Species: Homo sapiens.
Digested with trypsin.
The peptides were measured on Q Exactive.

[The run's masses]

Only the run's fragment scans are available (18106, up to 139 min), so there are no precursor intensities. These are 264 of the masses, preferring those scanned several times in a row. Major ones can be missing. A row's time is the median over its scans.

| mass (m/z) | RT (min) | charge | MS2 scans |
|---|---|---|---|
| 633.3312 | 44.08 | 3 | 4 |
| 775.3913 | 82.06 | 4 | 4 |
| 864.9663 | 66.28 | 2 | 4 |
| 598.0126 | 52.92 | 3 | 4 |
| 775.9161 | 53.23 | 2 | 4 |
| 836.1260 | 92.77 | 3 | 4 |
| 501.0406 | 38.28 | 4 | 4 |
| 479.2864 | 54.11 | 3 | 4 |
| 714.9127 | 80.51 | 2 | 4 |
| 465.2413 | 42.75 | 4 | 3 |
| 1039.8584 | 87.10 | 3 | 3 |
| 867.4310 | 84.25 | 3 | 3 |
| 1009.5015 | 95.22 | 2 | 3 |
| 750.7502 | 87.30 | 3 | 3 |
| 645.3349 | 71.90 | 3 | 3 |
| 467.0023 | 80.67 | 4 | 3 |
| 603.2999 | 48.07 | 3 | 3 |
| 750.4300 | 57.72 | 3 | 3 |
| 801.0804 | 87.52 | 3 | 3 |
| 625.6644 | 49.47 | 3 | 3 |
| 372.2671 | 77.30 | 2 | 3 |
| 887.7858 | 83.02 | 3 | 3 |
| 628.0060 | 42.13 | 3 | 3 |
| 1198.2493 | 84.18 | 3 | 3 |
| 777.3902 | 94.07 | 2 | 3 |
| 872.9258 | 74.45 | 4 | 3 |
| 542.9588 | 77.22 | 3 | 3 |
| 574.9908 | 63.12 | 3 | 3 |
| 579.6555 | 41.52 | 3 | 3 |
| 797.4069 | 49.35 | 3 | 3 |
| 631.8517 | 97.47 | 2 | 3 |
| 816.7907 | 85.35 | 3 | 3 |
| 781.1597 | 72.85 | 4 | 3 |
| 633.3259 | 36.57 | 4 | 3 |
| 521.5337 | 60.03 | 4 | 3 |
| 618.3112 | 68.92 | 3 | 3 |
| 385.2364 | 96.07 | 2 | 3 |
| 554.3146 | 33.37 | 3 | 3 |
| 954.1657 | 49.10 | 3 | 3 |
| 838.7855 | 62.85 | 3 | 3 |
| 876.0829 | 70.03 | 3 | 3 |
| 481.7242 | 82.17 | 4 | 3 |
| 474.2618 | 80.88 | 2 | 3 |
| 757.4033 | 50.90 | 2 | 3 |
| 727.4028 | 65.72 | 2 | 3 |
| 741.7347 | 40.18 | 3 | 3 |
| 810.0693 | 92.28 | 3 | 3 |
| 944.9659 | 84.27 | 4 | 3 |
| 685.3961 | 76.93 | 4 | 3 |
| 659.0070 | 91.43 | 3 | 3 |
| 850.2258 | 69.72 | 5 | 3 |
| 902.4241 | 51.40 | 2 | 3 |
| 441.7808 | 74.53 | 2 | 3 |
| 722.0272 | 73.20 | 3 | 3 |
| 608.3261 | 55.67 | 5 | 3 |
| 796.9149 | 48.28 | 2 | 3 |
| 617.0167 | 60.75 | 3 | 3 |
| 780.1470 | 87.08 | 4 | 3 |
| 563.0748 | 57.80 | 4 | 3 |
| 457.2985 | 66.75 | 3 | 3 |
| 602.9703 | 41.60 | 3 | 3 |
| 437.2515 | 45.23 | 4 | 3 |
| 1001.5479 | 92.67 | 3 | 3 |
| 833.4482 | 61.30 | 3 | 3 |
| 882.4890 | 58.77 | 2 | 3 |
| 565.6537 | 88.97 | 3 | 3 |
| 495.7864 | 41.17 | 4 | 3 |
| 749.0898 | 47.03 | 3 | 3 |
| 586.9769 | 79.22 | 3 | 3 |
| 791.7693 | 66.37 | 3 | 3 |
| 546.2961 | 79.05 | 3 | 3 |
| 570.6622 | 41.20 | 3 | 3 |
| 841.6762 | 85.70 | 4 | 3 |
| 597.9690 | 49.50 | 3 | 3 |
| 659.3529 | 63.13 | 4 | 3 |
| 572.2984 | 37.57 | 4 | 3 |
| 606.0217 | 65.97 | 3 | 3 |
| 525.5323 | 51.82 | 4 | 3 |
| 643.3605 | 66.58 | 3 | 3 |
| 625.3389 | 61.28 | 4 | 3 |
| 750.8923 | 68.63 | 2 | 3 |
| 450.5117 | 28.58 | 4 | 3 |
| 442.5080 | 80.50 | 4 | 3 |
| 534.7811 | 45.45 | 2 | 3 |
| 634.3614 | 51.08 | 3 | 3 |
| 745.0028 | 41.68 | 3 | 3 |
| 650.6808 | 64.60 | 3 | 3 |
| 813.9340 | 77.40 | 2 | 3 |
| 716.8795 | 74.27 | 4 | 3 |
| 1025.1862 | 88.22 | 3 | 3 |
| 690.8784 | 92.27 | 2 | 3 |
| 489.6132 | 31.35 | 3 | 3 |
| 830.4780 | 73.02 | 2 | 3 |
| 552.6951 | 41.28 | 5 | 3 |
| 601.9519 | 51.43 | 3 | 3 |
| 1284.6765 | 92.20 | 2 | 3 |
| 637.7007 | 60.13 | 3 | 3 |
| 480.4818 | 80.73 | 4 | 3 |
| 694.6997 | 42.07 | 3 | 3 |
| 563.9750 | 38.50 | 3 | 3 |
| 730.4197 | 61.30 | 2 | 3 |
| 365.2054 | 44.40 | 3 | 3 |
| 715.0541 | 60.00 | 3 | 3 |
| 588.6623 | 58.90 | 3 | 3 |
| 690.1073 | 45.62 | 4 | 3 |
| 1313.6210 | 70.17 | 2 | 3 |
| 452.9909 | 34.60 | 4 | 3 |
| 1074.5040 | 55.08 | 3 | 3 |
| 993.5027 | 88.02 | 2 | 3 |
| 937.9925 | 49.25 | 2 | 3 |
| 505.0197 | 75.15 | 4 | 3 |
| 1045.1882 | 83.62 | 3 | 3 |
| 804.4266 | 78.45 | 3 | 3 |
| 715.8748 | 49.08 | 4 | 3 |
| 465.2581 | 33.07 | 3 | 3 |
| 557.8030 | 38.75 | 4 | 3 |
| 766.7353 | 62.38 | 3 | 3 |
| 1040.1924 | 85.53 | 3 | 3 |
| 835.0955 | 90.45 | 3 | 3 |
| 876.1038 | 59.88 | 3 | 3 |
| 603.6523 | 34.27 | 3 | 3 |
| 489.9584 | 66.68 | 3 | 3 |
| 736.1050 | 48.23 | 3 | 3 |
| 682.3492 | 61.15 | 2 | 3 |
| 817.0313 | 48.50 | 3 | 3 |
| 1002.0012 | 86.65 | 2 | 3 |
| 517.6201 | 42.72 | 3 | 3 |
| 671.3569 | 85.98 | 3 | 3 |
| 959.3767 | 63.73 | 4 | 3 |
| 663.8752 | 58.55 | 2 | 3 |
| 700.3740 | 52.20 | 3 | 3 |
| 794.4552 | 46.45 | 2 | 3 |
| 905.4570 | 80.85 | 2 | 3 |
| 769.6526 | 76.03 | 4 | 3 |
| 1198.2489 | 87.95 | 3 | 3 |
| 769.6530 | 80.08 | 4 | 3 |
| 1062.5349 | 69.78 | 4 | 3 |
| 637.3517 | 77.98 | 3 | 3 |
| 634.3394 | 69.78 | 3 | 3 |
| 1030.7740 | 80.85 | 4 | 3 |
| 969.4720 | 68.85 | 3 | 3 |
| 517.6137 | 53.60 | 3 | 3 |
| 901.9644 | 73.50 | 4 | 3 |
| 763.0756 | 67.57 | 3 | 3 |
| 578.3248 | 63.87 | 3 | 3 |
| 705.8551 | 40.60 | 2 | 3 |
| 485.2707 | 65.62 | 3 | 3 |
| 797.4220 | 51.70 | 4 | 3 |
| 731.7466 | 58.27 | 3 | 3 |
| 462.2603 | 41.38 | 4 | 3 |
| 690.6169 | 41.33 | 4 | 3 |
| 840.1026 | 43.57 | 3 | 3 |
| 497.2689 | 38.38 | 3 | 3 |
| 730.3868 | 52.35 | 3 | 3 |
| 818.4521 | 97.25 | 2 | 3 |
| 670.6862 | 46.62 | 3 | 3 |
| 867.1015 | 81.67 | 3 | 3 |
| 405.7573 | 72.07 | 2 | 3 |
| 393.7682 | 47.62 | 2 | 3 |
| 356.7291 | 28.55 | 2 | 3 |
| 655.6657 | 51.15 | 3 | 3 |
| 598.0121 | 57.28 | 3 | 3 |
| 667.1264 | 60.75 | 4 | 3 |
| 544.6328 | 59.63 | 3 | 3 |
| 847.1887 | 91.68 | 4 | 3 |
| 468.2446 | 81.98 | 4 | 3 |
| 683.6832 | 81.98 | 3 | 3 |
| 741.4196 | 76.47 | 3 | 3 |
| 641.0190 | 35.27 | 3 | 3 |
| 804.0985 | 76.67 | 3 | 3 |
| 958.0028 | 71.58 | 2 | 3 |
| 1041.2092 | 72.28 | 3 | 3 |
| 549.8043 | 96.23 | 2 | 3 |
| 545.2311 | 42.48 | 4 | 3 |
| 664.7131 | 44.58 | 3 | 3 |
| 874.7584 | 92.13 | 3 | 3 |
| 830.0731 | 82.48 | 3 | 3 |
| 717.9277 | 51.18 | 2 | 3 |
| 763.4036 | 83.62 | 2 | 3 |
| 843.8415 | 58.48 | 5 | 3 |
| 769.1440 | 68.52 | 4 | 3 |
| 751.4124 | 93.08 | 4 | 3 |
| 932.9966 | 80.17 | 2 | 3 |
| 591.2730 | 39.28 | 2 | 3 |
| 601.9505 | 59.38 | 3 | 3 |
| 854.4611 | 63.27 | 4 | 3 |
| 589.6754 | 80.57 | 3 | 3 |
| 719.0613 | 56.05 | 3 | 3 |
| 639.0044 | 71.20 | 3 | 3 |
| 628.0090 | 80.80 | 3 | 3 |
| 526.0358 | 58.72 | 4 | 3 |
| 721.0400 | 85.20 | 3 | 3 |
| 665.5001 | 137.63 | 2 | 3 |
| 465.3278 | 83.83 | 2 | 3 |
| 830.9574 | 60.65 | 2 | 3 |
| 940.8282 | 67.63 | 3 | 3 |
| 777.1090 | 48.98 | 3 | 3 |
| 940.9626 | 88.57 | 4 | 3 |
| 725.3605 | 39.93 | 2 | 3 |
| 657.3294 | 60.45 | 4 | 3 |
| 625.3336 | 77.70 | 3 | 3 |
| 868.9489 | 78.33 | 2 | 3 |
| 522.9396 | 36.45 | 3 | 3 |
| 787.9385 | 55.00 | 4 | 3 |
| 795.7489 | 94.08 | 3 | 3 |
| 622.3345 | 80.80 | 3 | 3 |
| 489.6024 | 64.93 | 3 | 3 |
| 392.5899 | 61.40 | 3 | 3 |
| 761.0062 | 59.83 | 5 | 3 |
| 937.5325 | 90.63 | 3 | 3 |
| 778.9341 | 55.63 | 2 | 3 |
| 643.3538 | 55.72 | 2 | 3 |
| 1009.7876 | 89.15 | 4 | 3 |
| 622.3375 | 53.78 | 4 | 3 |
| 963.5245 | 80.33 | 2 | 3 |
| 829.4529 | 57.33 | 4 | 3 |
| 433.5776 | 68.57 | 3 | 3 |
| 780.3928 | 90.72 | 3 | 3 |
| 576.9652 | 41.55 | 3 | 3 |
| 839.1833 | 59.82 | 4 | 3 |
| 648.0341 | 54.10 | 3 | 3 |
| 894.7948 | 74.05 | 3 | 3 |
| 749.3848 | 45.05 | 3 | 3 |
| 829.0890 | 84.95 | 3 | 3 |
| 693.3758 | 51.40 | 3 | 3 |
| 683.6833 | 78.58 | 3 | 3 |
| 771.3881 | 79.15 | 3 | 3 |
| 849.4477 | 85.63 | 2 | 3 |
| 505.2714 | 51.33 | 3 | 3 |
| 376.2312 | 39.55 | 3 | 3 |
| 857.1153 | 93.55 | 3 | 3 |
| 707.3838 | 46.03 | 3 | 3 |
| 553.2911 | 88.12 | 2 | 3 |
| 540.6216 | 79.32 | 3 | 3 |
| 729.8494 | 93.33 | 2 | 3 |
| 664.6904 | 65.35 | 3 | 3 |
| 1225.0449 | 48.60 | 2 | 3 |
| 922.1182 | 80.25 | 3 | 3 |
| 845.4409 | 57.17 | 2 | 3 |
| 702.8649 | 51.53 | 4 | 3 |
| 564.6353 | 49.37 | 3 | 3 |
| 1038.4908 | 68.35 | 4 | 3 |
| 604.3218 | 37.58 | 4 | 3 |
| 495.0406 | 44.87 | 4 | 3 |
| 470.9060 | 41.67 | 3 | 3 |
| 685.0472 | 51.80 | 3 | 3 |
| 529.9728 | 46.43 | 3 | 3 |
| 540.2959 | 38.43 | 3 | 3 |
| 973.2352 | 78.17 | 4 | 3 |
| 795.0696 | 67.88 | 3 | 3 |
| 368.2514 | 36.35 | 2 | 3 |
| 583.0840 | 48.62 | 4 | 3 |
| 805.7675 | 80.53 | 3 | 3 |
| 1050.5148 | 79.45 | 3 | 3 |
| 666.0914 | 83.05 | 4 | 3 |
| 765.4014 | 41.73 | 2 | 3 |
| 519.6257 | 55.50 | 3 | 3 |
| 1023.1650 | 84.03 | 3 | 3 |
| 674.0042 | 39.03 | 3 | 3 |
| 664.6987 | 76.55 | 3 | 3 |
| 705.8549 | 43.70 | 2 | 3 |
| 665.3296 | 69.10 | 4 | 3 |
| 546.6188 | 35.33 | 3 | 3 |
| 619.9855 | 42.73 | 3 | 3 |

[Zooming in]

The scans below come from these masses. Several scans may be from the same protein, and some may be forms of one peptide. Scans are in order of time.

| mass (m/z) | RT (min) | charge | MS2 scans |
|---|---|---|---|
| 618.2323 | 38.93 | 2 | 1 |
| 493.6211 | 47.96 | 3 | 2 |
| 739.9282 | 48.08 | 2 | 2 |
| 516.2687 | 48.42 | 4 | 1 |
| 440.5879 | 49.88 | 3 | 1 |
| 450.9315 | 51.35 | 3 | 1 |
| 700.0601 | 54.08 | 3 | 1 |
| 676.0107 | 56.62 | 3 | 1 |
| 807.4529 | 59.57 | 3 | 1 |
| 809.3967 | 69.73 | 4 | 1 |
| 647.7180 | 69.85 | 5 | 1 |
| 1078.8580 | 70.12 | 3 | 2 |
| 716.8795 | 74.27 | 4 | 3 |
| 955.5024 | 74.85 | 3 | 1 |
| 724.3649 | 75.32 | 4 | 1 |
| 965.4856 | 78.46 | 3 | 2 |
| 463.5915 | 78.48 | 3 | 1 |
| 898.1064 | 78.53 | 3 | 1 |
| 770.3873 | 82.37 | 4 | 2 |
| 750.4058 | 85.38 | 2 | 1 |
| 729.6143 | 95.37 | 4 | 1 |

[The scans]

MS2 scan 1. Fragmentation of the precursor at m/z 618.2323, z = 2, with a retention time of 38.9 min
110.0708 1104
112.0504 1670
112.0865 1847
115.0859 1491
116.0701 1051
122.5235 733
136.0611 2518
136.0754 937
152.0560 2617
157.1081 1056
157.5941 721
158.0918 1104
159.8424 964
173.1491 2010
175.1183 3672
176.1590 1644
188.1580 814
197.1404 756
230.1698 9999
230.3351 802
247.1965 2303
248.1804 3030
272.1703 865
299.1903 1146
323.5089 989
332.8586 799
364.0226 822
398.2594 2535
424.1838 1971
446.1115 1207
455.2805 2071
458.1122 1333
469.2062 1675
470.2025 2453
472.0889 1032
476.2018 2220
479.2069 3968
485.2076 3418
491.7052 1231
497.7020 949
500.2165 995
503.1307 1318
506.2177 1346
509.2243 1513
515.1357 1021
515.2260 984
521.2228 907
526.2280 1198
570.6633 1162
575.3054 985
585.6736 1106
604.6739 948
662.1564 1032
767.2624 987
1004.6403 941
Best hit: not identified

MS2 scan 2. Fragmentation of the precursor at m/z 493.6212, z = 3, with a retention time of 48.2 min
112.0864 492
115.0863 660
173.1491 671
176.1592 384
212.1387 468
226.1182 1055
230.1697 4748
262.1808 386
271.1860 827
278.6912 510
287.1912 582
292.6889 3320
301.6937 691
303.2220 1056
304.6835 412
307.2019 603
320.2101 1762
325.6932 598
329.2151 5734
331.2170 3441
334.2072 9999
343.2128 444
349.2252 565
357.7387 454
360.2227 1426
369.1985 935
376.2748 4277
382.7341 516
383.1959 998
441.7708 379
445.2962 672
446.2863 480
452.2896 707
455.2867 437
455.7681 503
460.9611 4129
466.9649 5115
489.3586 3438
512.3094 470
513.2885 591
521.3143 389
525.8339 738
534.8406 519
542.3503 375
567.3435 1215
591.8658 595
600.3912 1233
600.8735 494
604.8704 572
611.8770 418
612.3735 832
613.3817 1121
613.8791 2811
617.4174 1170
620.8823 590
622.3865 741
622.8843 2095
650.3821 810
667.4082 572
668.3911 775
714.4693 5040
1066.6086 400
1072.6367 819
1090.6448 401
Best hit: (+229.16)-TPRT(+79.97)PQLK(+229.16)
Match confidence: confident, 99%
Other possibilities: none found
Source protein: La-related protein 1 (LARP1, Q6PKG0)
Fragment ions: 112.0864 imm. R-NH3, 226.1182 internal PQ, 230.1697 whole tag, 292.6889 b3^2, 303.2220 a1, 331.2170 b1, 334.2072 b4-H3PO4^2, 349.2252 y4-NH3^2, 357.7387 y4^2, 376.2748 y1, 382.7341 b5-H3PO4^2, 383.1959 b4^2, 460.9611 parent-H3PO4^3, 489.3586 y2, 525.8339 y7-H3PO4^2, 567.3435 b3-NH3, 600.3912 y3-NH3, 617.4174 y3, 667.4082 b4-H3PO4, 714.4693 y4

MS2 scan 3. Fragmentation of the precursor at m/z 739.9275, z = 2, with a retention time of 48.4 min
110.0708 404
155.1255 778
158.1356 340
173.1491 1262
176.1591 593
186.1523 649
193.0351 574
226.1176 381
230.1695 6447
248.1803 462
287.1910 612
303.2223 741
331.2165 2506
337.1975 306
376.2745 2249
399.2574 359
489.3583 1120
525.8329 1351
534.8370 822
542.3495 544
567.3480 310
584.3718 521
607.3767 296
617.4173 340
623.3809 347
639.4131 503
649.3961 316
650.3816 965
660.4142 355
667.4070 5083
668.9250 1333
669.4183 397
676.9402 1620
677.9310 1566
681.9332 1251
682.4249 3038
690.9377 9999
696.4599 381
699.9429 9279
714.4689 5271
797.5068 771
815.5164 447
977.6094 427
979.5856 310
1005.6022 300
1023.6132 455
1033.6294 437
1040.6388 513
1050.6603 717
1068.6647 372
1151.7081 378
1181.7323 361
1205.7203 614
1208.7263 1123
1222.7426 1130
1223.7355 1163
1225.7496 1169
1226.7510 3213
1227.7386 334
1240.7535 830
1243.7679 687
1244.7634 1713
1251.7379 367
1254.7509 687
Same neutral mass as scan 2, in a different charge state and at about the same time. Shared peaks include scan 2's b1, y1, y2, y3 and y4.
Best hit: (+229.16)-TPRT(+79.97)PQLK(+229.16)
Match confidence: confident, 99%
Other possibilities: none found
Source protein: La-related protein 1 (LARP1, Q6PKG0)
Fragment ions: 230.1695 whole tag, 303.2223 a1, 331.2165 b1, 376.2745 y1, 399.2574 y5-H3PO4^2, 489.3583 y2, 525.8329 y7-H3PO4^2, 567.3480 b3-NH3, 584.3718 b3, 617.4173 y3, 667.4070 b4-H3PO4, 690.9377 parent-H3PO4^2, 696.4599 y4-H2O, 714.4689 y4, 797.5068 y5-H3PO4, 1005.6022 b7-H3PO4, 1050.6603 y7-H3PO4

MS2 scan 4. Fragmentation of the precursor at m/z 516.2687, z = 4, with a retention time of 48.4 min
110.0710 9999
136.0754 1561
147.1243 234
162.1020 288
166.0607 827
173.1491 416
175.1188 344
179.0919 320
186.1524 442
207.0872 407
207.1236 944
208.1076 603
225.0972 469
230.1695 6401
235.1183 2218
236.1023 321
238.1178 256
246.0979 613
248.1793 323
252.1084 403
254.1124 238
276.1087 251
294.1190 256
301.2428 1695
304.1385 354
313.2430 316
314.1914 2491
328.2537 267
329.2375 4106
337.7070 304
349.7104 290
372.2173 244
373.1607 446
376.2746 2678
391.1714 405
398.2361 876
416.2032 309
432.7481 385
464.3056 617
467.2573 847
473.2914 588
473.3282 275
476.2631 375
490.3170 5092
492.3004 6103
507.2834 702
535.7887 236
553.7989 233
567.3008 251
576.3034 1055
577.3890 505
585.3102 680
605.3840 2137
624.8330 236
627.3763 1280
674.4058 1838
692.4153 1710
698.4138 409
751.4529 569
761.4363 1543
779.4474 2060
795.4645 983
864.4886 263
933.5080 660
Best hit: (+229.16)-VYISSPHSS(+79.97)PAHNK(+229.16)
Match confidence: fairly confident, 95%
Other possibilities: none found
Source protein: WD repeat-containing protein 11 (WDR11, Q9BZH6)
Fragment ions: 110.0710 imm. H, 136.0754 imm. Y, 207.0872 internal HS-H2O, 207.1236 internal PH-CO, 225.0972 internal HS, 230.1695 whole tag, 235.1183 internal PH, 252.1084 internal HN, 301.2428 a1, 314.1914 y3^2, 329.2375 b1, 349.7104 y4^2, 376.2746 y1, 398.2361 y5^2, 432.7481 y6-H3PO4^2, 464.3056 a2, 473.2914 y2-NH3, 476.2631 y7-H3PO4^2, 490.3170 y2, 492.3004 b2, 507.2834 b7^2, 577.3890 a3, 585.3102 b9-H3PO4^2, 605.3840 b3, 627.3763 y3, 674.4058 b4-H2O, 692.4153 b4, 698.4138 y4, 751.4529 a5, 761.4363 b5-H2O, 779.4474 b5, 795.4645 y5, 864.4886 y6-H3PO4

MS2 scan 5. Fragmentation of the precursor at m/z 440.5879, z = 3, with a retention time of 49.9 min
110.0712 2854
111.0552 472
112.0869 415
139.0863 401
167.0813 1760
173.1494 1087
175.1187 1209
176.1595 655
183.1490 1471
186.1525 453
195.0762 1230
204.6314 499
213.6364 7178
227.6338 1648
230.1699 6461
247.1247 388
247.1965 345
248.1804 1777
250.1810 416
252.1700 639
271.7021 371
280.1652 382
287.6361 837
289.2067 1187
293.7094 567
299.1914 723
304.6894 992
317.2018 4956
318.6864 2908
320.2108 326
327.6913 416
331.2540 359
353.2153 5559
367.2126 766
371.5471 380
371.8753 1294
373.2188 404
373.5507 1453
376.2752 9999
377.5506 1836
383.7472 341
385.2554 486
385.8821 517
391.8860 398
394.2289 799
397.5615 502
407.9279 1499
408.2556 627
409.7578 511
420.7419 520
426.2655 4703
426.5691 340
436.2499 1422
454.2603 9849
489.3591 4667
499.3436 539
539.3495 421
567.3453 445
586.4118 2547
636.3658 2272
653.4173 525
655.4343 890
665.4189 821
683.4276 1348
Best hit: (+229.16)-SHIS(+79.97)PIK(+229.16)
Match confidence: fairly confident, 95%
Other possibilities: none found
Source protein: Disks large homolog 1 (DLG1, Q12959) (or a close relative)
Fragment ions: 110.0712 imm. H, 227.6338 b2^2, 230.1699 whole tag, 289.2067 a1, 293.7094 y3^2, 317.2018 b1, 318.6864 b4-H3PO4^2, 367.2126 b5-H3PO4^2, 376.2752 y1, 407.9279 parent-H3PO4^3, 426.2655 a2, 436.2499 b2-H2O, 454.2603 b2, 489.3591 y2, 539.3495 a3, 567.3453 b3, 586.4118 y3, 636.3658 b4-H3PO4, 655.4343 y4-H3PO4

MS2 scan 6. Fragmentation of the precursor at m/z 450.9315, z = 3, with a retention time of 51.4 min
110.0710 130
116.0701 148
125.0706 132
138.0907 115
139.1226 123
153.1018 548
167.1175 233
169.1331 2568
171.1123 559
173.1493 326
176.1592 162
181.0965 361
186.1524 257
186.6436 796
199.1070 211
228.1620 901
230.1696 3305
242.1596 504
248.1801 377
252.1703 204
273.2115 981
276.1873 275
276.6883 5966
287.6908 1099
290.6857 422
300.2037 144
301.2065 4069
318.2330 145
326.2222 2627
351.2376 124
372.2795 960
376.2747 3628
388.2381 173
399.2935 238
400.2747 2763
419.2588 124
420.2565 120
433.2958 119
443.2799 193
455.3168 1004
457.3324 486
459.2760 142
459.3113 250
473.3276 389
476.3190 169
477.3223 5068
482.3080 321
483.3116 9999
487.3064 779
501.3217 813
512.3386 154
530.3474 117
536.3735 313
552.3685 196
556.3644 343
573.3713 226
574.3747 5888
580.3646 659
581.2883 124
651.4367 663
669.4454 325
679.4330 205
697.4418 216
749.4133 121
Best hit: (+229.16)-AVT(+79.97)PVPTK(+229.16)
Match confidence: confident, 99%
Other possibilities: none found
Source protein: La-related protein 1 (LARP1, Q6PKG0)
Fragment ions: 171.1123 internal PT-CO, 181.0965 internal PT-H2O, 199.1070 internal PT, 230.1696 whole tag, 273.2115 a1, 287.6908 y3^2, 301.2065 b1, 372.2795 a2, 376.2747 y1, 400.2747 b2, 459.3113 y2-H2O, 477.3223 y2, 483.3116 b3-H3PO4, 556.3644 y3-H2O, 574.3747 y3, 580.3646 b4-H3PO4, 581.2883 b3, 679.4330 b5-H3PO4

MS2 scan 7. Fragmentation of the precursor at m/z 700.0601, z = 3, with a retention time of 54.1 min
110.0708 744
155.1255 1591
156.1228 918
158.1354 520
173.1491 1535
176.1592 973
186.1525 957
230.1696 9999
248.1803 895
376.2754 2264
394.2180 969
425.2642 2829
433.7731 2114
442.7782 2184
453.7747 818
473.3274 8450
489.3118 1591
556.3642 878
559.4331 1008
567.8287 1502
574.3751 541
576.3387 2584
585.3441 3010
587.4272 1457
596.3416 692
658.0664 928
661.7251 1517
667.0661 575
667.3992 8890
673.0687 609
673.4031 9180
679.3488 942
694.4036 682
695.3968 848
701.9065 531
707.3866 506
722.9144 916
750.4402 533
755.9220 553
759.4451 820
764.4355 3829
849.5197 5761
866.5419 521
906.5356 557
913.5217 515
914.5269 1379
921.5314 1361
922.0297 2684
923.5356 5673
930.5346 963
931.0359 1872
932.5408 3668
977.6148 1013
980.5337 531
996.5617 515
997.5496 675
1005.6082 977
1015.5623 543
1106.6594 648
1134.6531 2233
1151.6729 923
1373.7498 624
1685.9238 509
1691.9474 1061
Best hit: (+229.16)-K(+229.16)FDGVEGPRT(+79.97)PK(+229.16)
Match confidence: confident, 99%
Other possibilities: none found
Source protein: La-related protein 1 (LARP1, Q6PKG0)
Fragment ions: 230.1696 whole tag, 376.2754 y1, 425.2642 b3^2, 433.7731 y6-H3PO4^2, 453.7747 b4^2, 473.3274 y2, 556.3642 y3-H3PO4, 559.4331 a1, 567.8287 b6^2, 576.3387 y9-H3PO4^2, 587.4272 b1, 596.3416 b7^2, 667.3992 parent-H3PO4^3, 707.3866 y11-H3PO4^2, 722.9144 b9^2, 764.4355 b10-H3PO4^2, 849.5197 b3, 866.5419 y6-H3PO4, 906.5356 b4, 977.6148 a5, 1005.6082 b5, 1106.6594 a6, 1134.6531 b6, 1151.6729 y9-H3PO4

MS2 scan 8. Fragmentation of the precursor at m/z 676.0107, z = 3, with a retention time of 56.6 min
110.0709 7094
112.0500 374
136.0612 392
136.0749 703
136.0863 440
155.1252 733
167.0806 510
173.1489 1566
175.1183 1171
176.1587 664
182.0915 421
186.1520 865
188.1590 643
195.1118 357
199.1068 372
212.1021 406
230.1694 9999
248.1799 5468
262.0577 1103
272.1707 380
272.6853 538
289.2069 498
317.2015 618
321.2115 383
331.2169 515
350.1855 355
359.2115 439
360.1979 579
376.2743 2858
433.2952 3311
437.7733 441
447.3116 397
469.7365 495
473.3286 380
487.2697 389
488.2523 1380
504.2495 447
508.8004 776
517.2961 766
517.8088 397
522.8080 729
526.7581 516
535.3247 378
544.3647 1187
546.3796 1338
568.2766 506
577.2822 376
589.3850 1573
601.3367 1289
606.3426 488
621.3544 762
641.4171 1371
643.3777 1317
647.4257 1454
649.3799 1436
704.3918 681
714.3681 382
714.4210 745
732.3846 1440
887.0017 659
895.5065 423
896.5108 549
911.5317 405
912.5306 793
Best hit: (+229.16)-WTSQHS(+79.97)NTQTLGK(+229.16)
Match confidence: fairly confident, 95%
Other possibilities: none found
Source protein: La-related protein 1 (LARP1, Q6PKG0)
Fragment ions: 110.0709 imm. H, 230.1694 whole tag, 376.2743 y1, 433.2952 y2, 469.7365 b6-H3PO4^2, 517.2961 b2, 526.7581 b7-H3PO4^2, 546.3796 y3, 577.2822 b8-H3PO4^2, 647.4257 y4, 704.3918 a4, 714.3681 b4-H2O, 732.3846 b4

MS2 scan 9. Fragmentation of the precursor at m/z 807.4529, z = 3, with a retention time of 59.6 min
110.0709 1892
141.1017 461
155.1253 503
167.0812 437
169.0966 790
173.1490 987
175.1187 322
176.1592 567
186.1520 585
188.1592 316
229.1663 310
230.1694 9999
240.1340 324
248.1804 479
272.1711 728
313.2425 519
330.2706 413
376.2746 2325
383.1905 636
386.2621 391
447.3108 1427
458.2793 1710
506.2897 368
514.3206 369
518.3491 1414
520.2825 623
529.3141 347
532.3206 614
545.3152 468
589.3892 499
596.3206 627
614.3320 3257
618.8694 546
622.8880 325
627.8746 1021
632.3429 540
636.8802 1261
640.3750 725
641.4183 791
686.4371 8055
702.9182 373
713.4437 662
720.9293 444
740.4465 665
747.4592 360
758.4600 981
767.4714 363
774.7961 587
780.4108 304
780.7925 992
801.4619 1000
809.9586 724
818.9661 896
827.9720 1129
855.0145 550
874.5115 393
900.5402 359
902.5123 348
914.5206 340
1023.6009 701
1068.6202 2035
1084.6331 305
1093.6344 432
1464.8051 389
Best hit: unidentified

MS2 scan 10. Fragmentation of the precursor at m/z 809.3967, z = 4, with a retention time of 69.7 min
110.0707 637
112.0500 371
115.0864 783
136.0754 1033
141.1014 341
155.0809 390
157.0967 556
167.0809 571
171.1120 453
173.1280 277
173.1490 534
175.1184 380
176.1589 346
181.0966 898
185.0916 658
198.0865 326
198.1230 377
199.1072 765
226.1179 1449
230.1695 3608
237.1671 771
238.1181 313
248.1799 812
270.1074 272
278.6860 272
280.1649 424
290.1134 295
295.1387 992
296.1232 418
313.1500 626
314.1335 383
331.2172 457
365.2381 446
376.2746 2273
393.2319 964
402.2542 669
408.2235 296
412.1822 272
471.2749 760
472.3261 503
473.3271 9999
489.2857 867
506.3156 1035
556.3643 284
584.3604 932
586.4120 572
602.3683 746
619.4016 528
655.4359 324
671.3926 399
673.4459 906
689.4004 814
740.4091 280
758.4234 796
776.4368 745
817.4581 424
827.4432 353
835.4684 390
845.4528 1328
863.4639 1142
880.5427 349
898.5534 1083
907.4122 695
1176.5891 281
Best hit: (+229.16)-TASISSSPSEGT(+79.97)PTVGSYGC(+57.02)TPQSLPK(+229.16)
Match confidence: tentative, 40%
Other possibilities: (+229.16)-TASISSSPSEGTPTVGSYGC(+57.02)T(+79.97)PQSLPK(+229.16) (doubtful, 35%); (+229.16)-TASISSSPSEGTPTVGS(+79.97)YGC(+57.02)TPQSLPK(+229.16) (doubtful, 10%); (+229.16)-TASISSSPSEGTPT(+79.97)VGSYGC(+57.02)TPQSLPK(+229.16) (doubtful, 5%)
Positional isomers that this scan does not fully resolve.
Source protein: La-related protein 1 (LARP1, Q6PKG0)
Fragment ions for the leading candidate: 136.0754 imm. Y, 157.0967 internal VG, 167.0809 internal SP-H2O, 171.1120 internal PT-CO, 181.0966 internal PT-H2O, 185.0916 internal SP, 198.1230 internal PQ-CO, 199.1072 internal PT, 226.1179 internal PQ, 230.1695 whole tag, 237.1671 y2^2, 295.1387 internal PQS-H2O, 296.1232 internal PSE-H2O, 313.1500 internal PQS, 314.1335 internal PSE, 331.2172 b1, 376.2746 y1, 402.2542 b2, 471.2749 b3-H2O, 473.3271 y2, 489.2857 b3, 584.3604 b4-H2O, 586.4120 y3, 602.3683 b4, 655.4359 y4-H2O, 671.3926 b5-H2O, 673.4459 y4, 689.4004 b5, 758.4234 b6-H2O, 776.4368 b6, 835.4684 a7, 845.4528 b7-H2O, 863.4639 b7, 880.5427 y6-H2O, 898.5534 y6, 1176.5891 b10

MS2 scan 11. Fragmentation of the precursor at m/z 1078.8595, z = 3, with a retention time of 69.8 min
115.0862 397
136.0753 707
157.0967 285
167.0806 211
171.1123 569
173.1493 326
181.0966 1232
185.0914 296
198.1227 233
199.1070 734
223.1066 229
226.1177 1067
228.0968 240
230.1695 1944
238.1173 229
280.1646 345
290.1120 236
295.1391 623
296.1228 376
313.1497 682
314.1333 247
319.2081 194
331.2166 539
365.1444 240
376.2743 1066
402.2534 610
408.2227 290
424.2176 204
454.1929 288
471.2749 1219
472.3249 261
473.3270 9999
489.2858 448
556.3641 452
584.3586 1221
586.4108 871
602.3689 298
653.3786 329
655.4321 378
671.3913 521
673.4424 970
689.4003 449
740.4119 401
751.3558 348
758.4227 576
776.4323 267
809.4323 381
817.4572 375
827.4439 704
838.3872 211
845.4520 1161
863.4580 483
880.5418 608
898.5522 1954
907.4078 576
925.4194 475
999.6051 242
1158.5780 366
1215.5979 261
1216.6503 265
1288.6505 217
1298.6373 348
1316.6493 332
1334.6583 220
Best hit: (+229.16)-TASISSS(+79.97)PSEGTPTVGSYGC(+57.02)TPQSLPK(+229.16)
Match confidence: doubtful, 30%
Other possibilities: (+229.16)-TASISSSPSEGTPTVGS(+79.97)YGC(+57.02)TPQSLPK(+229.16) (doubtful, 20%); (+229.16)-TASISSSPSEGTPTVGSY(+79.97)GC(+57.02)TPQSLPK(+229.16) (doubtful, 15%); (+229.16)-TASISSSPSEGTPT(+79.97)VGSYGC(+57.02)TPQSLPK(+229.16) (doubtful, 15%)
Positional isomers that this scan does not fully resolve.
Source protein: La-related protein 1 (LARP1, Q6PKG0), if the peptide is right
Fragment ions for the leading candidate: 136.0753 imm. Y, 157.0967 internal VG, 167.0806 internal PS-H2O, 171.1123 internal TP-CO, 181.0966 internal TP-H2O, 185.0914 internal PS, 198.1227 internal PQ-CO, 199.1070 internal TP, 226.1177 internal PQ, 230.1695 whole tag, 295.1391 internal PQS-H2O, 296.1228 internal PSE-H2O, 313.1497 internal PQS, 314.1333 internal PSE, 331.2166 b1, 365.1444 internal GSYG, 376.2743 y1, 402.2534 b2, 471.2749 b3-H2O, 473.3270 y2, 489.2858 b3, 584.3586 b4-H2O, 586.4108 y3, 602.3689 b4, 655.4321 y4-H2O, 671.3913 b5-H2O, 673.4424 y4, 689.4003 b5, 758.4227 b6-H2O, 776.4323 b6, 845.4520 b7-H3PO4, 880.5418 y6-H2O, 898.5522 y6, 925.4194 b7-H2O, 999.6051 y7, 1158.5780 b10-H3PO4, 1215.5979 b11-H3PO4, 1216.6503 y9, 1316.6493 b12-H3PO4

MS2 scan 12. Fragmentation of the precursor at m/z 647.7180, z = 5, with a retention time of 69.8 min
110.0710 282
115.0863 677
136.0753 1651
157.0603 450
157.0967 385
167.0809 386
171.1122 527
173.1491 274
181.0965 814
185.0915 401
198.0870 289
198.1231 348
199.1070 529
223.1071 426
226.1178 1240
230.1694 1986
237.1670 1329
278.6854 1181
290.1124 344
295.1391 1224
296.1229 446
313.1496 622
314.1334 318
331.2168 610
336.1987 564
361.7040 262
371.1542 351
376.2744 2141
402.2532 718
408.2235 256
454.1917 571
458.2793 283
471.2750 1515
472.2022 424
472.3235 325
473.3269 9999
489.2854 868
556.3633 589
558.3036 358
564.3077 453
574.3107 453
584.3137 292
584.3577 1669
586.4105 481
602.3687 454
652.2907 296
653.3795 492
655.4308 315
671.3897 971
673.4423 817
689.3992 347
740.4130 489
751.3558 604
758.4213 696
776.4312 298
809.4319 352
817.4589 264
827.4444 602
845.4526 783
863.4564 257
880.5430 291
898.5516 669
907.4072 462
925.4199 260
Best hit: (+229.16)-TASISSS(+79.97)PSEGTPTVGSYGC(+57.02)TPQSLPK(+229.16)
Match confidence: tentative, 40%
Other possibilities: (+229.16)-TASISSSPSEGT(+79.97)PTVGSYGC(+57.02)TPQSLPK(+229.16) (doubtful, 15%); (+229.16)-TASISSSPSEGTPTVGSYGC(+57.02)T(+79.97)PQSLPK(+229.16) (doubtful, 15%)
Positional isomers that this scan does not fully resolve.
Source protein: La-related protein 1 (LARP1, Q6PKG0), if the peptide is right
Fragment ions for the leading candidate: 136.0753 imm. Y, 157.0967 internal VG, 167.0809 internal PS-H2O, 171.1122 internal TP-CO, 181.0965 internal TP-H2O, 185.0915 internal PS, 198.1231 internal PQ-CO, 199.1070 internal TP, 226.1178 internal PQ, 230.1694 whole tag, 237.1670 y2^2, 295.1391 internal PQS-H2O, 296.1229 internal PSE-H2O, 313.1496 internal PQS, 314.1334 internal PSE, 331.2168 b1, 371.1542 internal PSEG, 376.2744 y1, 402.2532 b2, 471.2750 b3-H2O, 472.2022 internal PSEGT, 473.3269 y2, 489.2854 b3, 584.3577 b4-H2O, 586.4105 y3, 602.3687 b4, 655.4308 y4-H2O, 671.3897 b5-H2O, 673.4423 y4, 689.3992 b5, 758.4213 b6-H2O, 776.4312 b6, 845.4526 b7-H3PO4, 880.5430 y6-H2O, 898.5516 y6, 925.4199 b7-H2O

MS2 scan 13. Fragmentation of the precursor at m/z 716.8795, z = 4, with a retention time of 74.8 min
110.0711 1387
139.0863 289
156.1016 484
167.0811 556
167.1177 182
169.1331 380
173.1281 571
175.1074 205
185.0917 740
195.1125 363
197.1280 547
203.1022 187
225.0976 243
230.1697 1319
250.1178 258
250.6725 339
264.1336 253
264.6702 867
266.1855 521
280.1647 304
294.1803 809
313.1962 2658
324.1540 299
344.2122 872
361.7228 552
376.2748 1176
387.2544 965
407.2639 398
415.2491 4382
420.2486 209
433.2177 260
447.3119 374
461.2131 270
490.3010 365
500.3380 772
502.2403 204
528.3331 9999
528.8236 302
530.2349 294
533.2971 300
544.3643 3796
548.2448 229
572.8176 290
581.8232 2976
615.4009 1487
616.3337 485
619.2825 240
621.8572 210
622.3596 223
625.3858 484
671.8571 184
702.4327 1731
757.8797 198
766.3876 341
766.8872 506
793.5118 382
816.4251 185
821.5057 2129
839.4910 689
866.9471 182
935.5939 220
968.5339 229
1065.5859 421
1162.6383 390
Best hit: (+229.16)-NALPPVLTTVNGQS(+79.97)PPEHSAPAK(+229.16) isolated at M+1
Match confidence: fairly confident, 85%
Other possibilities: (+229.16)-NALPPVLT(+79.97)TVN(+0.98)GQSPPEHSAPAK(+229.16) (doubtful, 10%)
Source protein: La-related protein 1 (LARP1, Q6PKG0)
Fragment ions for the leading candidate: 110.0711 imm. H, 167.1177 internal PP-CO, 169.1331 internal PV-CO, 175.1074 internal TT-CO, 185.0917 internal TT-H2O, 195.1125 internal PP, 197.1280 internal PV, 203.1022 internal TT, 225.0976 internal HS, 230.1697 whole tag, 294.1803 internal PPV, 324.1540 internal PPE, 344.2122 b1, 376.2748 y1, 387.2544 a2, 407.2639 internal LPPV, 415.2491 b2, 420.2486 y6^2, 447.3119 y2, 461.2131 internal PPEH, 500.3380 a3, 528.3331 b3, 533.2971 y8^2, 544.3643 y3, 548.2448 internal PPEHS, 572.8176 y9-H2O^2, 581.8232 y9^2, 615.4009 y4, 616.3337 y10-H3PO4^2, 619.2825 internal PPEHSA, 625.3858 b4, 702.4327 y5, 793.5118 a6, 821.5057 b6, 839.4910 y6, 968.5339 y7, 1065.5859 y8, 1162.6383 y9

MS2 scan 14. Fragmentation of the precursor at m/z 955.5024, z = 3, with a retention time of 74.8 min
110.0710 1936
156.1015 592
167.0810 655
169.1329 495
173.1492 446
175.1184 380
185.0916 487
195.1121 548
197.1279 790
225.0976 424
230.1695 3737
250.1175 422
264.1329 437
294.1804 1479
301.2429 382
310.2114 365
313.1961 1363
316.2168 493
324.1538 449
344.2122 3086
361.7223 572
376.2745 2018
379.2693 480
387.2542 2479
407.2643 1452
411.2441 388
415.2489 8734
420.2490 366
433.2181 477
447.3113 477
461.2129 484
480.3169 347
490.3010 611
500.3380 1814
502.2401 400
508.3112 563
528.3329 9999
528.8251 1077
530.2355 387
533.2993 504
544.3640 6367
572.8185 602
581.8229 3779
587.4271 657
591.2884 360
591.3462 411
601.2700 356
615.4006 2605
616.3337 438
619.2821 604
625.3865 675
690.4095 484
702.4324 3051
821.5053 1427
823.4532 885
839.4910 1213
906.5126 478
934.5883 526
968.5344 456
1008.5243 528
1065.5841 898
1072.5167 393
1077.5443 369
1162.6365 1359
Best hit: (+229.16)-NALPPVLTTVNGQS(+79.97)PPEHSAPAK(+229.16) isolated at M+1
Match confidence: leaning, 75%
Other possibilities: (+229.16)-NALPPVLTT(+79.97)VN(+0.98)GQSPPEHSAPAK(+229.16) (doubtful, 15%)
Source protein: La-related protein 1 (LARP1, Q6PKG0)
Fragment ions for the leading candidate: 110.0710 imm. H, 169.1329 internal PV-CO, 195.1121 internal PP, 197.1279 internal PV, 225.0976 internal HS, 230.1695 whole tag, 294.1804 internal PPV, 310.2114 internal PVL, 316.2168 a1, 324.1538 internal PPE, 344.2122 b1, 376.2745 y1, 387.2542 a2, 407.2643 internal LPPV, 411.2441 y6-H2O^2, 415.2489 b2, 420.2490 y6^2, 447.3113 y2, 461.2129 internal PPEH, 500.3380 a3, 508.3112 internal PPVLT, 528.3329 b3, 533.2993 y8^2, 544.3640 y3, 572.8185 y9-H2O^2, 581.8229 y9^2, 615.4006 y4, 616.3337 y10-H3PO4^2, 619.2821 internal PPEHSA, 625.3865 b4, 702.4324 y5, 821.5053 b6, 839.4910 y6, 934.5883 b7, 968.5344 y7, 1065.5841 y8, 1162.6365 y9

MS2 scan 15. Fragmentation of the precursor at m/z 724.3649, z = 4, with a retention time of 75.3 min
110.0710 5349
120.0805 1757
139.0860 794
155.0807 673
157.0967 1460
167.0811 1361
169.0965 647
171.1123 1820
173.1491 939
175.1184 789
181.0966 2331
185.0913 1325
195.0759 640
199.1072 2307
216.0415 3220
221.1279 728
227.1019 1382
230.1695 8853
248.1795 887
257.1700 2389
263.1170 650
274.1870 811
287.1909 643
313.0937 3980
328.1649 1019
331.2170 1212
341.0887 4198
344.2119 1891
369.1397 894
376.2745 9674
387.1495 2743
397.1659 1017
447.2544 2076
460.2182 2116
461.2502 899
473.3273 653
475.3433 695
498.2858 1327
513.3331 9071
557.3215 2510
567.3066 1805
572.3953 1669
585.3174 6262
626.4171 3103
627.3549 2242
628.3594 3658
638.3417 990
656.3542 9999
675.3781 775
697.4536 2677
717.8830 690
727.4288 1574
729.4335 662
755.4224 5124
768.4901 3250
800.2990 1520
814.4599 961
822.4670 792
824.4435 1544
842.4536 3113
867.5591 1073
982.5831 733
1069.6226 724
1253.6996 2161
Best hit: (+229.16)-GGPGSAVSPYPT(+79.97)FNPSSDVAALHK(+229.16)
Match confidence: tentative, 40%
Other possibilities: (+229.16)-GGPGSAVSPY(+79.97)PTFNPSSDVAALHK(+229.16) (doubtful, 35%); (+229.16)-GGPGSAVS(+79.97)PYPTFNPSSDVAALHK(+229.16) (doubtful, 20%)
Positional isomers that this scan does not fully resolve.
Source protein: Annexin A1 (ANXA1, P04083)
Fragment ions for the leading candidate: 110.0710 imm. H, 120.0805 imm. F, 155.0807 internal GP, 157.0967 internal SP-CO, 167.0811 internal SP-H2O, 171.1123 internal AV, 185.0913 internal SP, 230.1695 whole tag, 257.1700 y2^2, 287.1909 b1, 344.2119 b2, 376.2745 y1, 387.1495 internal PSSD, 498.2858 b4, 513.3331 y2, 557.3215 a5, 567.3066 b5-H2O, 585.3174 b5, 626.4171 y3, 627.3549 y10^2, 628.3594 a6, 638.3417 b6-H2O, 656.3542 b6, 697.4536 y4, 727.4288 a7, 755.4224 b7, 768.4901 y5, 800.2990 internal PYPT(+79.97)FN, 814.4599 a8, 824.4435 b8-H2O, 842.4536 b8, 867.5591 y6, 982.5831 y7, 1069.6226 y8, 1253.6996 y10

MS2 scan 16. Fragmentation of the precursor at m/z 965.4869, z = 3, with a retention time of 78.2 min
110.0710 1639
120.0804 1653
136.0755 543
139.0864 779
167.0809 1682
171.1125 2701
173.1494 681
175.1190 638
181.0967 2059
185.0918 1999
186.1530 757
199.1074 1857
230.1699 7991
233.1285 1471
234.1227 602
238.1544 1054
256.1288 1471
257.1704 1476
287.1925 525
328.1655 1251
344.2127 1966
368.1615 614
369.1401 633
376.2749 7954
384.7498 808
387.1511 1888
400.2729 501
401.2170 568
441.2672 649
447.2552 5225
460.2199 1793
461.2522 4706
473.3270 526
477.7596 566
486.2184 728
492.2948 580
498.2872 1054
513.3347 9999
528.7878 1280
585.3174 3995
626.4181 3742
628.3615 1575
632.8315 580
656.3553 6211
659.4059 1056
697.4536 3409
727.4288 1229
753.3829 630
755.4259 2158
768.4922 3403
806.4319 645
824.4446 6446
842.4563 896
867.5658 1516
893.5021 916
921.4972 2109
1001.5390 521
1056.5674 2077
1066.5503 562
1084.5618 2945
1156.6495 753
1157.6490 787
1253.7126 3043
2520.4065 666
Best hit: (+229.16)-GGPGSAVS(+79.97)PYPTFNPSSDVAALHK(+229.16)
Match confidence: fairly confident, 85%
Other possibilities: (+229.16)-GGPGSAVSPYPT(+79.97)FNPSSDVAALHK(+229.16) (doubtful, 10%)
Positional isomers that this scan does not fully resolve.
Source protein: Annexin A1 (ANXA1, P04083)
Fragment ions for the leading candidate: 110.0710 imm. H, 120.0804 imm. F, 136.0755 imm. Y, 167.0809 internal PS-H2O, 171.1125 internal AV, 181.0967 internal PT-H2O, 185.0918 internal PS, 199.1074 internal PT, 230.1699 whole tag, 257.1704 y2^2, 287.1925 b1, 344.2127 b2, 376.2749 y1, 384.7498 y5^2, 387.1511 internal PSSD, 441.2672 b3, 460.2199 internal PTFN, 486.2184 internal PSSDV, 498.2872 b4, 513.3347 y2, 585.3174 b5, 626.4181 y3, 628.3615 a6, 656.3553 b6, 697.4536 y4, 727.4288 a7, 755.4259 b7, 768.4922 y5, 824.4446 b8-H3PO4, 867.5658 y6, 921.4972 b9-H3PO4, 1084.5618 b10-H3PO4, 1156.6495 y9, 1157.6490 y9 iso1, 1253.7126 y10

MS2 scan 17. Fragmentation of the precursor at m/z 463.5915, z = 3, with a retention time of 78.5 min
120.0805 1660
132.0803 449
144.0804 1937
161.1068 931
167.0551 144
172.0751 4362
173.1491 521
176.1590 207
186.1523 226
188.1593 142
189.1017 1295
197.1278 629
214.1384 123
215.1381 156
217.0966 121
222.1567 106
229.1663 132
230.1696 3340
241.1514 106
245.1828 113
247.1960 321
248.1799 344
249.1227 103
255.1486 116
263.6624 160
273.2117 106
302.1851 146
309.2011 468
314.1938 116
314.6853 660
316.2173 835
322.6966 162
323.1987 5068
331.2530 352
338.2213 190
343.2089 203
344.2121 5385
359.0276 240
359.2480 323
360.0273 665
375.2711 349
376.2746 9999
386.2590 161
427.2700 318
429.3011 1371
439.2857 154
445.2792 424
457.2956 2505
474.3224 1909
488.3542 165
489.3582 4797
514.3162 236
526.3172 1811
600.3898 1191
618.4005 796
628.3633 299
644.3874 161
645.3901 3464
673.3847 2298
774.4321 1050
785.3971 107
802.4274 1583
Best hit: (+229.16)-NLS(+79.97)FEIK(+229.16)
Match confidence: confident, 99%
Other possibilities: none found
Source protein: Tyrosine-protein phosphatase non-receptor type 12 (PTPN12, Q05209)
Fragment ions: 120.0805 imm. F, 230.1696 whole tag, 245.1828 y2^2, 316.2173 a1, 344.2121 b1, 359.2480 y1-NH3, 376.2746 y1, 429.3011 a2, 439.2857 b2-H2O, 457.2956 b2, 489.3582 y2, 526.3172 b3-H3PO4, 600.3898 y3-H2O, 618.4005 y3, 673.3847 b4-H3PO4, 802.4274 b5-H3PO4

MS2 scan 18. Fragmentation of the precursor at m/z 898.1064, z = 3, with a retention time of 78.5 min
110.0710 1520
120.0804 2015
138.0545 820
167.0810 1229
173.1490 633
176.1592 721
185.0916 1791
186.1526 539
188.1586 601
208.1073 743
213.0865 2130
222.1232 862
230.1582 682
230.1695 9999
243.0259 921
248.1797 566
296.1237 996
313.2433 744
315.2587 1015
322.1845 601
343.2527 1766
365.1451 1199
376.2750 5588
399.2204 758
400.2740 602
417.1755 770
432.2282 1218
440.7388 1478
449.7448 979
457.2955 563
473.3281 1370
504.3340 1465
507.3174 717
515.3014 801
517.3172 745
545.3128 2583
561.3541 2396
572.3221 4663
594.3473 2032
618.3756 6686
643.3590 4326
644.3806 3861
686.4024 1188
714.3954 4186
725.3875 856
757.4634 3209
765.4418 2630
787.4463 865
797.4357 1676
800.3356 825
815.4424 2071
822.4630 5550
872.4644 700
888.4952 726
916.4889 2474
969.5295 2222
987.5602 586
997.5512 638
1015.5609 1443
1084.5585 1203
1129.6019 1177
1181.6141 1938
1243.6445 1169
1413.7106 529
Best hit: (+229.16)-IGGDAATTVNNST(+79.97)PDFGFGGQK(+229.16)
Match confidence: leaning, 70%
Other possibilities: (+229.16)-IGGDAATTVNNS(+79.97)TPDFGFGGQK(+229.16) (doubtful, 25%)
Positional isomers that this scan does not fully resolve.
Source protein: Far upstream element-binding protein 2 (KHSRP, Q92945)
Fragment ions for the leading candidate: 120.0804 imm. F, 185.0916 internal PD-CO, 213.0865 internal PD, 230.1695 whole tag, 315.2587 a1, 343.2527 b1, 376.2750 y1, 400.2740 b2, 417.1755 internal PDFG, 457.2955 b3, 504.3340 y2, 561.3541 y3, 572.3221 b4, 618.3756 y4, 643.3590 b5, 686.4024 a6, 714.3954 b6, 765.4418 y5, 787.4463 a7, 797.4357 b7-H2O, 815.4424 b7, 822.4630 y6, 888.4952 a8, 916.4889 b8, 969.5295 y7, 987.5602 a9, 997.5512 b9-H2O, 1015.5609 b9, 1084.5585 y8, 1129.6019 b10, 1181.6141 y9, 1243.6445 b11, 1413.7106 b13-H3PO4

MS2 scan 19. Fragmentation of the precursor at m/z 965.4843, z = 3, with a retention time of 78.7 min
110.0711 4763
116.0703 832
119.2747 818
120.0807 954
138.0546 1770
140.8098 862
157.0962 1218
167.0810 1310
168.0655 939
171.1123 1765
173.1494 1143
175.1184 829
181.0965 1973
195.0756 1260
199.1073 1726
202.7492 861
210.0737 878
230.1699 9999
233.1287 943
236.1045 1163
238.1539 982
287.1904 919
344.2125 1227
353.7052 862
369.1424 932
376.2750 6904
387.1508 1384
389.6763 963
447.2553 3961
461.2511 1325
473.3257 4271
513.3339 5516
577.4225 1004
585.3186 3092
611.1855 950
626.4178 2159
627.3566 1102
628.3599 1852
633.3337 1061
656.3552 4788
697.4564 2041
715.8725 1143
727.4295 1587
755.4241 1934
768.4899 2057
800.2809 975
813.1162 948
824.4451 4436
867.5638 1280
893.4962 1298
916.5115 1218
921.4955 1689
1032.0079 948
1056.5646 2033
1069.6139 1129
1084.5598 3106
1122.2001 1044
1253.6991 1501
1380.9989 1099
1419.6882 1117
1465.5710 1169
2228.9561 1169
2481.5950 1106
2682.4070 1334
The same precursor as scan 16. Recurring here: that scan's b7, y1, y2, y3, y4, y5, y6 and y10.
Best hit: (+229.16)-GGPGSAVS(+79.97)PYPTFNPSSDVAALHK(+229.16)
Match confidence: confident, 99%
Other possibilities: none found
Source protein: Annexin A1 (ANXA1, P04083)
Fragment ions: 110.0711 imm. H, 120.0807 imm. F, 171.1123 internal AV, 181.0965 internal PT-H2O, 199.1073 internal PT, 230.1699 whole tag, 287.1904 b1, 344.2125 b2, 376.2750 y1, 387.1508 internal PSSD, 513.3339 y2, 585.3186 b5, 626.4178 y3, 627.3566 y10^2, 628.3599 a6, 656.3552 b6, 697.4564 y4, 727.4295 a7, 755.4241 b7, 768.4899 y5, 824.4451 b8-H3PO4, 867.5638 y6, 921.4955 b9-H3PO4, 1069.6139 y8, 1084.5598 b10-H3PO4, 1253.6991 y10

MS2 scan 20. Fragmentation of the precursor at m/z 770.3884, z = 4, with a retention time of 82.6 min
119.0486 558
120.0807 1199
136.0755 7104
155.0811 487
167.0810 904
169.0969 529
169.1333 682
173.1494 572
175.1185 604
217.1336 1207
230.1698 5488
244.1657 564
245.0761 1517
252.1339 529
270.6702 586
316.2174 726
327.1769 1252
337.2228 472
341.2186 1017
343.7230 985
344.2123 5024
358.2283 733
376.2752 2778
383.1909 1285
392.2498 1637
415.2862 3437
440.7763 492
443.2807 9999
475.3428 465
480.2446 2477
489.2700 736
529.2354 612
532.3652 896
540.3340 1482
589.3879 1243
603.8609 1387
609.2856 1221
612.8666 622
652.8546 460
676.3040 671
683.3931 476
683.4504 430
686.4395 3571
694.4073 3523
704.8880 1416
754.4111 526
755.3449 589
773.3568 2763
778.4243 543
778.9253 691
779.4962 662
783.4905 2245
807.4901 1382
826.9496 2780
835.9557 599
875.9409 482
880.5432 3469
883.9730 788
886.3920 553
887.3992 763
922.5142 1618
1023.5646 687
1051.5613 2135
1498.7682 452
Best hit: (+229.16)-NVPPGLDEYNPFSDSRT(+79.97)PPPGGVK(+229.16)
Match confidence: leaning, 75%
Other possibilities: (+229.16)-NVPPGLDEYNPFSDS(+79.97)RTPPPGGVK(+229.16) (doubtful, 20%); (+229.16)-NVPPGLDEYNPFS(+79.97)DSRTPPPGGVK(+229.16) (doubtful, 5%)
Positional isomers that this scan does not fully resolve.
Source protein: Secretory carrier-associated membrane protein 1 (SCAMP1, O15126)
Fragment ions for the leading candidate: 120.0807 imm. F, 136.0755 imm. Y, 155.0811 internal PG, 230.1698 whole tag, 245.0761 internal DE, 252.1339 internal PPG, 316.2174 a1, 343.7230 y5^2, 344.2123 b1, 376.2752 y1, 383.1909 internal PGLD, 392.2498 y6^2, 415.2862 a2, 440.7763 y7^2, 443.2807 b2, 475.3428 y2, 480.2446 internal PPGLD, 532.3652 y3, 540.3340 b3, 589.3879 y4, 603.8609 y10-H3PO4^2, 609.2856 internal PPGLDE, 652.8546 y10^2, 686.4395 y5, 694.4073 b5, 704.8880 y12-H3PO4^2, 778.4243 y13-H3PO4^2, 778.9253 y13-H3PO4^2 iso1, 779.4962 a6, 783.4905 y6, 807.4901 b6, 826.9496 y14-H3PO4^2, 875.9409 y14^2, 880.5432 y7, 883.9730 y15-H3PO4^2, 922.5142 b7, 1023.5646 a8, 1051.5613 b8

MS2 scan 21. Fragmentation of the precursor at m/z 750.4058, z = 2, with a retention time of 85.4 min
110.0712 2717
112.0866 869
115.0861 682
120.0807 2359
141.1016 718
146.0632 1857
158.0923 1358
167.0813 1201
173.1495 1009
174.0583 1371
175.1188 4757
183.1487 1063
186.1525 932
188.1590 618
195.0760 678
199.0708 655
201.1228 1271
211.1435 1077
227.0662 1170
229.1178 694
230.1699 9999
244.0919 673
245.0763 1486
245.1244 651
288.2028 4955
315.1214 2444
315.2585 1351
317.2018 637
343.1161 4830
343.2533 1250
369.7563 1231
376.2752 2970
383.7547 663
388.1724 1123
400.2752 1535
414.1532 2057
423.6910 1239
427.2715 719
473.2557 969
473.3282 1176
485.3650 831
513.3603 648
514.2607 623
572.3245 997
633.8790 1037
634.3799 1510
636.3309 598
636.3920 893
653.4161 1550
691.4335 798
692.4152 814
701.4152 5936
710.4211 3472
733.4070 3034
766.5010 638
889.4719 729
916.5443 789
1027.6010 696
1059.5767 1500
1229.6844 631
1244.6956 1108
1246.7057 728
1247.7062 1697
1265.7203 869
Best hit: (+229.16)-LGLGT(+79.97)LSSSLSR
Match confidence: confident, 98%
Other possibilities: none found
Source protein: Myotubularin-related protein 5 (SBF1, O95248)
Fragment ions: 112.0866 imm. R-NH3, 158.0923 y1-NH3, 175.1188 y1, 230.1699 whole tag, 245.1244 y2-NH3, 315.2585 a1, 343.2533 b1, 400.2752 b2, 485.3650 a3, 513.3603 b3, 636.3309 y6, 653.4161 b5-H3PO4, 701.4152 parent-H3PO4^2, 766.5010 b6-H3PO4, 889.4719 y9-H3PO4, 1027.6010 b9-H3PO4, 1059.5767 y11-H3PO4

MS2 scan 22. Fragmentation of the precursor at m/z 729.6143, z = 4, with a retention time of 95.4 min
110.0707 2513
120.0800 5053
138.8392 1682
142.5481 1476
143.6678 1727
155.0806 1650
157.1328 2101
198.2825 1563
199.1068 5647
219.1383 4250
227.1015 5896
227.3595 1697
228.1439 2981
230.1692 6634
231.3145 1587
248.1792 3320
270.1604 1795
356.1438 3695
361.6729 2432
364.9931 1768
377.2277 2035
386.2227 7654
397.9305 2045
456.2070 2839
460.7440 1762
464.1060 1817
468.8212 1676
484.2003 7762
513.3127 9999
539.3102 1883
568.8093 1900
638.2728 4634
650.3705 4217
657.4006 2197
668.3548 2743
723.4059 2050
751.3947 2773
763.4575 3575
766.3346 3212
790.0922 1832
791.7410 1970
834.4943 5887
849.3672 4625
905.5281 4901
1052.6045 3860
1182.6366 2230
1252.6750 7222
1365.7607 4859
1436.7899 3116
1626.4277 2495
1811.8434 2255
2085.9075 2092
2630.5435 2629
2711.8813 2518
Best hit: no confident match

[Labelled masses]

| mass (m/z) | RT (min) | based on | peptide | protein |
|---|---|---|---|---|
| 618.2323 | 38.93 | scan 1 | not assigned | - |
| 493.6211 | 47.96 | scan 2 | (+229.16)-TPRT(+79.97)PQLK(+229.16) | LARP1 |
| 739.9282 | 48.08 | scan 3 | (+229.16)-TPRT(+79.97)PQLK(+229.16) | LARP1 |
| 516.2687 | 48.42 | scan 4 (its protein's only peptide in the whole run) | (+229.16)-VYISSPHSS(+79.97)PAHNK(+229.16) | WDR11 (rests on one peptide) |
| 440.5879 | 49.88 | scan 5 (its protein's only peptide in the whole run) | (+229.16)-SHIS(+79.97)PIK(+229.16) | DLG1 (or a close relative) (rests on one peptide) |
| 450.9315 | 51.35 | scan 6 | (+229.16)-AVT(+79.97)PVPTK(+229.16) | LARP1 |
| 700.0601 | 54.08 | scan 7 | (+229.16)-K(+229.16)FDGVEGPRT(+79.97)PK(+229.16) | LARP1 |
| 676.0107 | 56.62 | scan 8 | (+229.16)-WTSQHS(+79.97)NTQTLGK(+229.16) | LARP1 |
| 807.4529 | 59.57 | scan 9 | not assigned | - |
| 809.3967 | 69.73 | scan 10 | (+229.16)-TASISSSPSEGT(+79.97)PTVGSYGC(+57.02)TPQSLPK(+229.16) (site uncertain) | LARP1 |
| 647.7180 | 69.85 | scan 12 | (+229.16)-TASISSS(+79.97)PSEGTPTVGSYGC(+57.02)TPQSLPK(+229.16) (only a guess) | LARP1, if the peptide is right |
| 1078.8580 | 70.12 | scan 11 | (+229.16)-TASISSS(+79.97)PSEGTPTVGSYGC(+57.02)TPQSLPK(+229.16) (only a guess) | LARP1, if the peptide is right |
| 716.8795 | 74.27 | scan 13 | (+229.16)-NALPPVLTTVNGQS(+79.97)PPEHSAPAK(+229.16) isolated at M+1 (modification uncertain) | LARP1 |
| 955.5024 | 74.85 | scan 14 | (+229.16)-NALPPVLTTVNGQS(+79.97)PPEHSAPAK(+229.16) isolated at M+1 (modification uncertain) | LARP1 |
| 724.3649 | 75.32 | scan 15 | (+229.16)-GGPGSAVSPYPT(+79.97)FNPSSDVAALHK(+229.16) (site uncertain) | ANXA1 |
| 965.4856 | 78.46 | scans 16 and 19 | (+229.16)-GGPGSAVS(+79.97)PYPTFNPSSDVAALHK(+229.16) | ANXA1 |
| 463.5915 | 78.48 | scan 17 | (+229.16)-NLS(+79.97)FEIK(+229.16) | PTPN12 |
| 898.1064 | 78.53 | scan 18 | (+229.16)-IGGDAATTVNNST(+79.97)PDFGFGGQK(+229.16) (site uncertain) | KHSRP |
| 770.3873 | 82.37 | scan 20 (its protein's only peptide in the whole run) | (+229.16)-NVPPGLDEYNPFSDSRT(+79.97)PPPGGVK(+229.16) (site uncertain) | SCAMP1 (rests on one peptide) |
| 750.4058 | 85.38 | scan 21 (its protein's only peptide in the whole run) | (+229.16)-LGLGT(+79.97)LSSSLSR | SBF1 (rests on one peptide) |
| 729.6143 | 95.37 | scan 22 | not assigned | - |

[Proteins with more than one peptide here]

- Scans 2, 3, 6, 7, 8, 10, 13 and 14: 6 peptides of La-related protein 1 (LARP1, Q6PKG0). These scans cover residues 130-152, 367-378, 524-531, 785-792, 845-871 and 1084-1096 of its 1096 residues. Scans 11 and 12 may belong here too.